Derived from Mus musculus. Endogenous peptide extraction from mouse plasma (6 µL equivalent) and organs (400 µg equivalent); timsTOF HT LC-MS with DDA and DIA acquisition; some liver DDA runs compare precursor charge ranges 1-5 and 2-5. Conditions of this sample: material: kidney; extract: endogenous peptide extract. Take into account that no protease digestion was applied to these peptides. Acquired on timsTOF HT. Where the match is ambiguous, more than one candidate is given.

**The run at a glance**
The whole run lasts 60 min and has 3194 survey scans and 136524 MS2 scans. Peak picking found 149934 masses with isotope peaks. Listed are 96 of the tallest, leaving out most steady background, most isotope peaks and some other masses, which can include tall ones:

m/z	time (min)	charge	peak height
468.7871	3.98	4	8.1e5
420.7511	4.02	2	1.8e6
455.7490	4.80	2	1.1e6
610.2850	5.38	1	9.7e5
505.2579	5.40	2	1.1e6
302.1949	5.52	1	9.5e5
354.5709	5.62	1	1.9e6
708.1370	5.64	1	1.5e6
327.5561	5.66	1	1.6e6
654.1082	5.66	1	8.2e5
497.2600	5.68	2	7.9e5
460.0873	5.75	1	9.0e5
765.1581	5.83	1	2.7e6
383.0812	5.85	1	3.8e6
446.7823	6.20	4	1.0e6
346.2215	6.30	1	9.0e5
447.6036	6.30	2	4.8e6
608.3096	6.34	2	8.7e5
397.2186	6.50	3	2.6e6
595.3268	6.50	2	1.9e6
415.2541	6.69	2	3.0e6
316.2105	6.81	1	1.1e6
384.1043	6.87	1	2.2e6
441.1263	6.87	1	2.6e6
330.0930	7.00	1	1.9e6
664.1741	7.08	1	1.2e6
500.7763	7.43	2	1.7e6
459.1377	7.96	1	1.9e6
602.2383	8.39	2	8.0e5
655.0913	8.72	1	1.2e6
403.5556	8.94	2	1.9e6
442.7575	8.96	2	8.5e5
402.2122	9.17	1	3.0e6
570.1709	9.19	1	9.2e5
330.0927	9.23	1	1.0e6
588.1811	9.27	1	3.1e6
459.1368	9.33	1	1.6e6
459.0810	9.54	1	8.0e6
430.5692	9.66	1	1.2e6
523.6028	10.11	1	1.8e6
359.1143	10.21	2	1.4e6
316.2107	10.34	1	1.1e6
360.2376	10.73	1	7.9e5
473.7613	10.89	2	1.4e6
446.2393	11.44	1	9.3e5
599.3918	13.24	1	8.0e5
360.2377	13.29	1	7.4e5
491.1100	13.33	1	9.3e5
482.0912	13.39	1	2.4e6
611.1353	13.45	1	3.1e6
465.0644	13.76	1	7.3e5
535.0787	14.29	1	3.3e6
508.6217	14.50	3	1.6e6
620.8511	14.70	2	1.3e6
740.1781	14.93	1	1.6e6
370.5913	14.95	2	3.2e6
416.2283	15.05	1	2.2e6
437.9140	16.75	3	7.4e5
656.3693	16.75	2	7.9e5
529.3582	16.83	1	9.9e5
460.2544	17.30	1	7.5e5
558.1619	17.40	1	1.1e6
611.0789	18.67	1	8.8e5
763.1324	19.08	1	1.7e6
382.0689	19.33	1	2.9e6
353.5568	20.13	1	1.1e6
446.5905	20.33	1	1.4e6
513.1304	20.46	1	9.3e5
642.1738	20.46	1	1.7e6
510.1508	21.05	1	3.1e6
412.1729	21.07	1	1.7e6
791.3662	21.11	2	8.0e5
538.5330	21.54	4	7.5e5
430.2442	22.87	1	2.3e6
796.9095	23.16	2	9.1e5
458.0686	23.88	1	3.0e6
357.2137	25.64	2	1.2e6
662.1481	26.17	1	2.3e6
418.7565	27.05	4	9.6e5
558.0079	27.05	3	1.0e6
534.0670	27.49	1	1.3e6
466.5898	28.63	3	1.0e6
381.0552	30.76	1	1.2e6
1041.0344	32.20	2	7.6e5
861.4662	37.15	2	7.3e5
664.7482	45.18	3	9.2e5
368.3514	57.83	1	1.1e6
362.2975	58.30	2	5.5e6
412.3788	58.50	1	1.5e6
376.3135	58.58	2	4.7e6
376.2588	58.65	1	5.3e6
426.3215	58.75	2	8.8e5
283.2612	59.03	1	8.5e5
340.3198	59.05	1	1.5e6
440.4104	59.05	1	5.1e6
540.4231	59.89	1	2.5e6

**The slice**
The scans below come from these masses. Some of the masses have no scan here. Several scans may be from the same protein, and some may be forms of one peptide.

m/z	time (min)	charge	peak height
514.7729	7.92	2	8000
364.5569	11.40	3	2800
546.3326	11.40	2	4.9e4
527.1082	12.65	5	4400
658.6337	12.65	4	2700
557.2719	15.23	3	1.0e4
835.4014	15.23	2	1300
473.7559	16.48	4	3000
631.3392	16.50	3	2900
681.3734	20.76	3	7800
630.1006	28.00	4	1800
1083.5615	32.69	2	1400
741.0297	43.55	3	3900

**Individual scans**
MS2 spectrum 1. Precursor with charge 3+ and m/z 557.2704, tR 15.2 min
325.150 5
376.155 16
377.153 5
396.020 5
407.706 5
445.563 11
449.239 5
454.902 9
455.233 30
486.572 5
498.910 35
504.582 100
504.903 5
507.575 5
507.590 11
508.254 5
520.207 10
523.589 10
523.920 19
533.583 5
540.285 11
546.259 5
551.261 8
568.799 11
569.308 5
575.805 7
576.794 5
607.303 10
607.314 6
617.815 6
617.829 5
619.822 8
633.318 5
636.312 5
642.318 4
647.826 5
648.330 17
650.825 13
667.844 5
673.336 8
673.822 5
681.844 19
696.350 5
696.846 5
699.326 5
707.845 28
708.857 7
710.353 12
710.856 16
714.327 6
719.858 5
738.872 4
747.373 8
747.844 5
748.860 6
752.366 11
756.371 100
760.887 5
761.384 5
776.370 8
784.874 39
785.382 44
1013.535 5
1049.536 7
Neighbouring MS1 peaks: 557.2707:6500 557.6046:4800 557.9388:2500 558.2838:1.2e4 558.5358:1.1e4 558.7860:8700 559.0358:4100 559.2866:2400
Hits:
1. TGPNSSIRSLHSGPEM | almost certain
Source protein: Mitochondrial antiviral-signaling protein (Mavs, Q8VCF0)
Ions assigned:
- y3, 376.155
- y14(3+), 504.582
- y5, 520.207
- y15(3+), 523.589
- y15(3+) isotope, 523.920
- precursor-H2O(3+), 551.261
- b11(2+), 575.805
- y11(2+), 607.303
- y12-NH3(2+), 642.318
- b13(2+), 647.826
- y12(2+), 650.825
- b14(2+), 696.350
- b14(2+) isotope, 696.846
- y13-NH3(2+), 699.326
- y13(2+), 707.845
- y14-H2O(2+), 747.373
- y14-NH3(2+), 747.844
- b15-NH3(2+), 752.366
- y14(2+), 756.371
- b15(2+), 760.887
- b15(2+) isotope, 761.384
- y15-NH3(2+), 776.370
- y15(2+), 784.874
- y15(2+) isotope, 785.382
- b10, 1013.535

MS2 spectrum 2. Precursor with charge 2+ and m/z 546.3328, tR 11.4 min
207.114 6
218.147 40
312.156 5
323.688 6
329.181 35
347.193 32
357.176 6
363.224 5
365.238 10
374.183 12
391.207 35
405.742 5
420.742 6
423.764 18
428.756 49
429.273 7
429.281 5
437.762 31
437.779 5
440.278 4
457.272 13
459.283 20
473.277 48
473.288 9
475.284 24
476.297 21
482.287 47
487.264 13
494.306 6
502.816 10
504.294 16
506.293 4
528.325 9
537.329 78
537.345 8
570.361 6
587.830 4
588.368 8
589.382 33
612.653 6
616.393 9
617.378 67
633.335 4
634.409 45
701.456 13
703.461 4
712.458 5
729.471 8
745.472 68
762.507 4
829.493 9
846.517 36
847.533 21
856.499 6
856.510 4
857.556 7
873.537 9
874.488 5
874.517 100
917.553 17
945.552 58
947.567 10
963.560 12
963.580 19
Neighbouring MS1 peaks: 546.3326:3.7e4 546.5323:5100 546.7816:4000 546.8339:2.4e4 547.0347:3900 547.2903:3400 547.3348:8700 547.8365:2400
Hits:
1. SFRLIKEAK | almost certain
Source protein: Major facilitator superfamily domain containing 4B5 (Mfsd4b5, E9PYY6)
Ions assigned:
- a2, 207.114
- y2, 218.147
- y3-H2O, 329.181
- y3, 347.193
- b3-NH3, 374.183
- b3, 391.207
- b7-H2O(2+), 428.756
- y7(2+), 429.281
- b7(2+), 437.762
- y4-H2O, 457.272
- b8(2+), 473.277
- y4, 475.284
- a4, 476.297
- b4-NH3, 487.264
- y8-NH3(2+), 494.306
- y8(2+), 502.816
- b4, 504.294
- precursor-H2O(2+), 537.329
- y5-H2O, 570.361
- y5, 588.368
- a5, 589.382
- b5, 617.378
- y6, 701.456
- b6, 745.472
- a7, 846.517
- b7-H2O, 856.499
- y7, 857.556
- b7, 874.517
- a8, 917.553
- b8, 945.552

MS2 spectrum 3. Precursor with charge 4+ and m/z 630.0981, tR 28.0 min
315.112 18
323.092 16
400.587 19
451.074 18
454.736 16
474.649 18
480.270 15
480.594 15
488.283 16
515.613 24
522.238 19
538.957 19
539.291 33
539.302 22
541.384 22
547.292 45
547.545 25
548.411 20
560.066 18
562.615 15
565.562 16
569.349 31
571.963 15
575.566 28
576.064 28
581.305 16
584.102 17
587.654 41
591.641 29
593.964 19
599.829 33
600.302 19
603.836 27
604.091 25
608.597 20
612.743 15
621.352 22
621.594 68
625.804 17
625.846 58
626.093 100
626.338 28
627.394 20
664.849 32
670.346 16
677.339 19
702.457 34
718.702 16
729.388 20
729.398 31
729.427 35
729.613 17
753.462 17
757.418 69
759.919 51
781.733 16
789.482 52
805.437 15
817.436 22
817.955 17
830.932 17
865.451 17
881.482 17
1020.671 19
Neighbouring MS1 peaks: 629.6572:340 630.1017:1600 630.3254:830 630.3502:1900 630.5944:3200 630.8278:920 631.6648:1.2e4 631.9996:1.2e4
Hits:
1. RWLLGMKNNQSKSANSTLRLLS | highly likely
Source protein: Sister chromatid cohesion protein PDS5 homolog A (Pds5a, Q6A026)
Ions assigned:
- b14(3+), 538.957
- b14(3+) isotope, 539.291
- b4, 569.349
- y16(3+), 587.654
- precursor-NH3(4+), 625.846
- precursor-NH3(4+) isotope, 626.093
- b11(2+), 664.849
- y6, 702.457
- b19(3+), 729.388
- a6, 729.427
- b6, 757.418
- y14(2+), 759.919
- y7, 789.482

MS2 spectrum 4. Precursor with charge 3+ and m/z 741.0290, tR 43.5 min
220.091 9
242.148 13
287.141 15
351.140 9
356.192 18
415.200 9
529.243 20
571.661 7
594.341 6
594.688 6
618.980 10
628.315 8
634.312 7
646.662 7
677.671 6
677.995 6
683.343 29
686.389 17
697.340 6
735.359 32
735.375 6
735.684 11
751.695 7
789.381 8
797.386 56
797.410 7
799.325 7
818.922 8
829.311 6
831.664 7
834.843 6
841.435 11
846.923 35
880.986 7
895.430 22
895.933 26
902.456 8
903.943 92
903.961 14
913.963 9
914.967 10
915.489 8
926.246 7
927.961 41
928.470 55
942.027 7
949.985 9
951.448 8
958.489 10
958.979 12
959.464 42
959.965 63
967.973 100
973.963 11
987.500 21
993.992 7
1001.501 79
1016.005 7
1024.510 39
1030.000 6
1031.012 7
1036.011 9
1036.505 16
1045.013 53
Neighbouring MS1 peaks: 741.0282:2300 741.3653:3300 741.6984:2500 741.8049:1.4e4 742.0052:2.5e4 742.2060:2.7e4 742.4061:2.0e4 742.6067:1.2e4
Hits:
1. [Acetyl]-MIQNVGNHLRRGFASMFSN | almost certain
Source protein: Acyl-coenzyme A thioesterase 11 (Acot11, Q8VHQ9)
Ions assigned:
- y2, 220.091
- internal IQ, 242.148
- b2, 287.141
- internal IQN, 356.192
- b3, 415.200
- b4, 529.243
- b5, 628.315
- y11-H2O(2+), 634.312
- y18(3+), 683.343
- precursor-NH3(3+), 735.359
- y14(2+), 797.386
- b14(2+), 818.922
- y15(2+), 846.923
- y16-NH3(2+), 895.430
- y16-NH3(2+) isotope, 895.933
- y16(2+), 903.943
- b16(2+), 927.961
- b16(2+) isotope, 928.470
- y17-H2O(2+), 958.979
- y17-NH3(2+), 959.464
- y17-NH3(2+) isotope, 959.965
- y17(2+), 967.973
- b17(2+), 1001.501
- y18-NH3(2+), 1016.005
- y18(2+), 1024.510
- b18-H2O(2+), 1036.011
- b18-NH3(2+), 1036.505
- b18(2+), 1045.013

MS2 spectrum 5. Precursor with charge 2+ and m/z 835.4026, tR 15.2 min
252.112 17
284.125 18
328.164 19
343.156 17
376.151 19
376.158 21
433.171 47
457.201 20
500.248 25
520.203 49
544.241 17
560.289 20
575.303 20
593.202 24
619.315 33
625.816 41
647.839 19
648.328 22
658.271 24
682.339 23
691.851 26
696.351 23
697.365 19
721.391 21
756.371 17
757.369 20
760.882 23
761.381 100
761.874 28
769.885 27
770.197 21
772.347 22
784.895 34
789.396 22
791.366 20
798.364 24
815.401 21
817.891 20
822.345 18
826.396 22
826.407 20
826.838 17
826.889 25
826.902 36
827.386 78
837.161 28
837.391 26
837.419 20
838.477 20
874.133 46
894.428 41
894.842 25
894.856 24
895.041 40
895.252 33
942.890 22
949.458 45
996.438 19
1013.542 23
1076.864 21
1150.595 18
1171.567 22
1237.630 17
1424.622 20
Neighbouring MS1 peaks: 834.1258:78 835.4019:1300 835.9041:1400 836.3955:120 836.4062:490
The same neutral mass as scan 1, at another charge and at about the same time. Shared peaks include scan 1's b10, b13(2+), b14(2+), b15(2+), y3, y5 and y14(2+).
Hits:
1. TGPNSSIRSLHSGPEM | almost certain
Source protein: Mitochondrial antiviral-signaling protein (Mavs, Q8VCF0)
Ions assigned:
- internal GPE, 284.125
- y3, 376.151
- y4, 433.171
- b5, 457.201
- y5, 520.203
- b6, 544.241
- b12(2+), 619.315
- b13(2+), 647.839
- b14(2+), 696.351
- y14(2+), 756.371
- b15(2+), 760.882
- precursor-H2O(2+), 826.396
- precursor-NH3(2+), 826.889
- y9-NH3, 996.438
- b10, 1013.542
- b11, 1150.595
- b12, 1237.630

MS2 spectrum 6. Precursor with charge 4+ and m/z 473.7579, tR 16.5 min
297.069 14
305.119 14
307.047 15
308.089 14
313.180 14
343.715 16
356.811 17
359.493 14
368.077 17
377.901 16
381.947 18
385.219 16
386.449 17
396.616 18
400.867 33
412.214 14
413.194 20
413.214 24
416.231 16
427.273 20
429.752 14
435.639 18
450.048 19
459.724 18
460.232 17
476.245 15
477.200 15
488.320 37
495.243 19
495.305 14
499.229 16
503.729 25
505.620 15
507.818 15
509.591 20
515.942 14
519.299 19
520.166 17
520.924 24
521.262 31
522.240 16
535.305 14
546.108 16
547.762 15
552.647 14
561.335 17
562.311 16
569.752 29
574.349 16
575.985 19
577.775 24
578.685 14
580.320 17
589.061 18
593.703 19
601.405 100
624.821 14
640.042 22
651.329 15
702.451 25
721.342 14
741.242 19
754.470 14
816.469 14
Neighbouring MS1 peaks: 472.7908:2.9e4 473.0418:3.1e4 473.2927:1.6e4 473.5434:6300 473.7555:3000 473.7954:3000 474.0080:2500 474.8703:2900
Hits:
1. MKNNQSKSANSTLRLLS | highly likely
Source protein: Sister chromatid cohesion protein PDS5 homolog A (Pds5a, Q6A026)
Ions assigned:
- b8(2+), 459.724
- y4, 488.320
- b9(2+), 495.243
- y5, 601.405
- y6, 702.451

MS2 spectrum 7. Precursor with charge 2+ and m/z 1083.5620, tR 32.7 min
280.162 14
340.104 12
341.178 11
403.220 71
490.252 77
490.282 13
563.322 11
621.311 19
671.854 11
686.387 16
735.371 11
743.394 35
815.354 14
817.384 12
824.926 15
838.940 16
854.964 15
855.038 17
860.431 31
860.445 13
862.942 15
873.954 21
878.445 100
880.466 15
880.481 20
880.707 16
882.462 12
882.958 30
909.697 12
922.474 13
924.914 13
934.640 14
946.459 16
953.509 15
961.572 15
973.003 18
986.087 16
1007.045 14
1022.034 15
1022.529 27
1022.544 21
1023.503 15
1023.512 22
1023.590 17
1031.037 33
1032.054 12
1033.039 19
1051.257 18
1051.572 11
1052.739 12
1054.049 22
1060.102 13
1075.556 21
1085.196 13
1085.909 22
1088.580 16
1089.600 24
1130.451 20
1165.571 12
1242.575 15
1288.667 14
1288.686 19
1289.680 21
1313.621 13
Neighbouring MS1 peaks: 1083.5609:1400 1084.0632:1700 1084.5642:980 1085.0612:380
Hits:
1. GAHAANVASVPIATYGPVSPTVS | highly likely
Source protein: Mitochondrial antiviral-signaling protein (Mavs, Q8VCF0)
Ions assigned:
- y4, 403.220
- y5, 490.252
- b7, 621.311
- y8, 743.394
- b18(2+), 838.940
- b10-H2O, 860.431
- b19-NH3(2+), 873.954
- b10, 878.445
- b19(2+), 882.462
- b20-NH3(2+), 922.474
- b21-NH3(2+), 973.003
- b22-H2O(2+), 1022.034
- b22-NH3(2+), 1022.529
- b22-H2O(2+) isotope, 1022.544
- b22(2+), 1031.037
- b12, 1088.580
- y13, 1288.686
- y13 isotope, 1289.680

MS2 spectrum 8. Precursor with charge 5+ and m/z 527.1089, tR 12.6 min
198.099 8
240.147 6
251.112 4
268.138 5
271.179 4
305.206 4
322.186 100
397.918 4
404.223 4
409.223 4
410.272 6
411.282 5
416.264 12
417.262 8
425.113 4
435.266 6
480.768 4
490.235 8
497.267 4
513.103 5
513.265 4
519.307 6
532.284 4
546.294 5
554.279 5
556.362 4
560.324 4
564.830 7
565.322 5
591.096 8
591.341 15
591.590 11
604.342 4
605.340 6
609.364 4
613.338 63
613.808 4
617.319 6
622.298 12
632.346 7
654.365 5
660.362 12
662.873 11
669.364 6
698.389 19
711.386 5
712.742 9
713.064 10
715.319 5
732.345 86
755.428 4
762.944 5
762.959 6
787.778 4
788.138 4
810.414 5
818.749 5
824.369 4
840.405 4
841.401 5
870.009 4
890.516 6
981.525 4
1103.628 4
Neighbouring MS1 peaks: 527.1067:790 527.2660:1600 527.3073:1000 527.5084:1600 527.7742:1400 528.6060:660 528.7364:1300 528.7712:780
Hits:
1. AKAPKLQDGAKKAVPAERQIDLQR | highly likely
Source protein: Sister chromatid cohesion protein PDS5 homolog A (Pds5a, Q6A026)
Ions assigned:
- b3, 271.179
- b6(2+), 305.206
- y10(3+), 409.223
- y3, 416.264
- y10-H2O(2+), 604.342
- y10(2+), 613.338
- y17(3+), 632.346
- y11-NH3(2+), 654.365
- y11(2+), 662.873
- y12(2+), 698.389
- y19(3+), 712.742
- y20(3+), 755.428
- y21(3+), 787.778
- y16(2+), 890.516
Likely also present: GRAFNADFR, charge 2, m/z 527.27; its peaks: y2 322.186, b6 617.319, y5 622.298, b7 732.345, y7 840.405

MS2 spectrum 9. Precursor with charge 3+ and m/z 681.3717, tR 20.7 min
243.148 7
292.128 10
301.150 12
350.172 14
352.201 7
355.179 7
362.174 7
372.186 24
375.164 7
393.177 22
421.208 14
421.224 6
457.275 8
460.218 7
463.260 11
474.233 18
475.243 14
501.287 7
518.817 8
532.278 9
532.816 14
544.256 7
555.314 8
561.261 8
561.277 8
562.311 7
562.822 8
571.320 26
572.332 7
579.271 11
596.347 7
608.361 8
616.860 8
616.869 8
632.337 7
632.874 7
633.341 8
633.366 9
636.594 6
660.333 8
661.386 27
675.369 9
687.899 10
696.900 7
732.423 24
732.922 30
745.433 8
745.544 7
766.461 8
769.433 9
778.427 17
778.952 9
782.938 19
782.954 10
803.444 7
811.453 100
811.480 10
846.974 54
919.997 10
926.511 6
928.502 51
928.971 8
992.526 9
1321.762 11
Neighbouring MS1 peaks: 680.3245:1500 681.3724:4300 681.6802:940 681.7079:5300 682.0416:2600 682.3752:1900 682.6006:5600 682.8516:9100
Hits:
1. SVYAGTVPSRVPASVAKAPAN | almost certain
Source protein: Mitochondrial antiviral-signaling protein (Mavs, Q8VCF0)
Ions assigned:
- internal YAG, 292.128
- y3, 301.150
- b3, 350.172
- y4, 372.186
- internal YAGT, 393.177
- b4, 421.208
- b5-H2O, 460.218
- y10(2+), 463.260
- b6-H2O, 561.261
- y6, 571.320
- b6, 579.271
- b7-H2O, 660.333
- precursor-H2O(3+), 675.369
- y15(2+), 732.423
- y15(2+) isotope, 732.922
- y16(2+), 782.938
- y17(2+), 811.453
- y18(2+), 846.974
- b19(2+), 919.997
- y19(2+), 928.502

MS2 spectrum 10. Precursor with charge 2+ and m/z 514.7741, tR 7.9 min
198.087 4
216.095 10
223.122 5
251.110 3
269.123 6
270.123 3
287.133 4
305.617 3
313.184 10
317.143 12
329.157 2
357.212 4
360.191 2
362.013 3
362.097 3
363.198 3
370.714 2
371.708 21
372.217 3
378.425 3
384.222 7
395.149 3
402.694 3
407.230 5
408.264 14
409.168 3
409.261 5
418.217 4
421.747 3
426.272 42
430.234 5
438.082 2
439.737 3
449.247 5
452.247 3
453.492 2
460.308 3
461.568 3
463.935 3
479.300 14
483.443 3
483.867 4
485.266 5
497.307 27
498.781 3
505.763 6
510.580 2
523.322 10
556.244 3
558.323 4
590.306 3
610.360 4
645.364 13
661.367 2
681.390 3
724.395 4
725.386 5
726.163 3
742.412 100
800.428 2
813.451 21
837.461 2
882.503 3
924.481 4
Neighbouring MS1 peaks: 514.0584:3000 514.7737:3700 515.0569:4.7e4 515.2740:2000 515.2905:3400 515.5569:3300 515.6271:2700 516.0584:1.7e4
Hits:
1. NTAPSKLPSN | almost certain
Source protein: Mitochondrial antiviral-signaling protein (Mavs, Q8VCF0)
Ions assigned:
- b2-H2O, 198.087
- b2, 216.095
- b3-H2O, 269.123
- b3, 287.133
- y3, 317.143
- y7-NH3(2+), 363.198
- y7(2+), 371.708
- internal APSK, 384.222
- y8(2+), 407.230
- internal PSKL, 426.272
- y4, 430.234
- b9-H2O(2+), 439.737
- precursor-H2O(2+), 505.763
- internal PSKLP, 523.322
- y5, 558.323
- internal PSKLPS, 610.360
- y6, 645.364
- y7-H2O, 724.395
- y7-NH3, 725.386
- y7, 742.412
- y8, 813.451

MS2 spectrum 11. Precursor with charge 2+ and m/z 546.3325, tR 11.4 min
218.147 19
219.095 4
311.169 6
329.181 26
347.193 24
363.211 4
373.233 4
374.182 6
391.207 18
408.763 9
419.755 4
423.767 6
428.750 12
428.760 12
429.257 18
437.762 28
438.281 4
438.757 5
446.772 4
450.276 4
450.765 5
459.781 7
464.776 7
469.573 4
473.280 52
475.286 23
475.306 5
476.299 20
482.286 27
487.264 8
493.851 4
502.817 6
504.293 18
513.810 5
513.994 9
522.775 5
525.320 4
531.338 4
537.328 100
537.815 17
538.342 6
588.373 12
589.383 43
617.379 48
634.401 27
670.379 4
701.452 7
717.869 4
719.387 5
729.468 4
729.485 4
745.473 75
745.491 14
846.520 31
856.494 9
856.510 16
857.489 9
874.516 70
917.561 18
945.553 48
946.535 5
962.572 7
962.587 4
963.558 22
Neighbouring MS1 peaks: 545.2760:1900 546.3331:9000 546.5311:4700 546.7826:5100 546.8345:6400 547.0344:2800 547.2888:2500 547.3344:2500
Same precursor as scan 2 and at about the same time. Recurring here: scan 2's b7(2+), b8, b8(2+), y3, y4, y5, y6 and y8(2+).
Hits:
1. SFRLIKEAK | almost certain
Source protein: Major facilitator superfamily domain containing 4B5 (Mfsd4b5, E9PYY6)
Ions assigned:
- y3-H2O, 329.181
- y3, 347.193
- a3, 363.211
- b3-NH3, 374.182
- b3, 391.207
- b7-H2O(2+), 428.760
- b7(2+), 437.762
- b8(2+), 473.280
- y4, 475.286
- a4, 476.299
- b4-NH3, 487.264
- y8(2+), 502.817
- b4, 504.293
- precursor-H2O(2+), 537.328
- precursor-NH3(2+), 537.815
- y5, 588.373
- a5, 589.383
- b5, 617.379
- y6, 701.452
- b6, 745.473
- a7, 846.520
- b7-H2O, 856.510
- b7-NH3, 857.489
- b7, 874.516
- a8, 917.561
- b8, 945.553

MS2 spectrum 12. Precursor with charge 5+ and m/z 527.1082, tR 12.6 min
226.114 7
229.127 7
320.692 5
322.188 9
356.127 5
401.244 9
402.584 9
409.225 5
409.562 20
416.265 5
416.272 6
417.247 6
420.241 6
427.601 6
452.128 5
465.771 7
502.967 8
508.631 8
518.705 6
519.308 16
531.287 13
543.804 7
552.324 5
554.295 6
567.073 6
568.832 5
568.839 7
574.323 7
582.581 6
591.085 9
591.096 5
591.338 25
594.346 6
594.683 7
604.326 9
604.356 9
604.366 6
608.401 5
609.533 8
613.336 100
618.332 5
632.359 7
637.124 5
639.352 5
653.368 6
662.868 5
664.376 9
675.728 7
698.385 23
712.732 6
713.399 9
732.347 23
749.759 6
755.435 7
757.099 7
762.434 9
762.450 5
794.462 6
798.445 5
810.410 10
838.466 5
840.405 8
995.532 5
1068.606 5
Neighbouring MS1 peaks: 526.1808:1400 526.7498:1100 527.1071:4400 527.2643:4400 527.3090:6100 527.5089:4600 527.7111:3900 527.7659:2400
The same precursor as scan 8 and at about the same time. The peaks in common include scan 8's y3, y10(2+), y10(3+), y11(2+), y12(2+), y17(3+), y19(3+) and y20(3+).
Hits:
1. AKAPKLQDGAKKAVPAERQIDLQR | highly likely
Source protein: Sister chromatid cohesion protein PDS5 homolog A (Pds5a, Q6A026)
Ions assigned:
- y10(3+), 409.225
- y3, 416.265
- y13(3+), 508.631
- y4, 531.287
- y10-H2O(2+), 604.326
- y10(2+), 613.336
- y17(3+), 632.359
- y11(2+), 662.868
- y12(2+), 698.385
- y19(3+), 712.732
- y20(3+), 755.435
- y13(2+), 762.434
- y19(2+), 1068.606

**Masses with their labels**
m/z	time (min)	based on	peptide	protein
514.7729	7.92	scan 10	NTAPSKLPSN	Mavs
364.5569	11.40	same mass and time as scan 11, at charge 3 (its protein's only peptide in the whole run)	SFRLIKEAK	Mfsd4b5 (rests on one peptide)
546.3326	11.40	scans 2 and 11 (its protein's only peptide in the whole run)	SFRLIKEAK	Mfsd4b5 (rests on one peptide)
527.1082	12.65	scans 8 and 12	AKAPKLQDGAKKAVPAERQIDLQR	Pds5a
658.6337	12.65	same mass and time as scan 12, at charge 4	AKAPKLQDGAKKAVPAERQIDLQR	Pds5a
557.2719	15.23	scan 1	TGPNSSIRSLHSGPEM	Mavs
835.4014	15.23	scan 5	TGPNSSIRSLHSGPEM	Mavs
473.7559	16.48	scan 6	MKNNQSKSANSTLRLLS	Pds5a
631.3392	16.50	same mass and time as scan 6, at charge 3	MKNNQSKSANSTLRLLS	Pds5a
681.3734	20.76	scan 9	SVYAGTVPSRVPASVAKAPAN	Mavs
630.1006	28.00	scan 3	RWLLGMKNNQSKSANSTLRLLS	Pds5a
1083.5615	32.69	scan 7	GAHAANVASVPIATYGPVSPTVS	Mavs
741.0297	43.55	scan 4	[Acetyl]-MIQNVGNHLRRGFASMFSN	Acot11

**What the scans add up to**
- Scans 1, 5, 7, 9 and 10: 4 peptides of Mitochondrial antiviral-signaling protein (Mavs, Q8VCF0). These scans cover residues 202-224, 320-350 and 379-394 of its 503 residues.
- Scans 3, 6, 8 and 12: 3 peptides of Sister chromatid cohesion protein PDS5 homolog A (Pds5a, Q6A026). These scans cover residues 843-864 and 1309-1332 of its 1332 residues.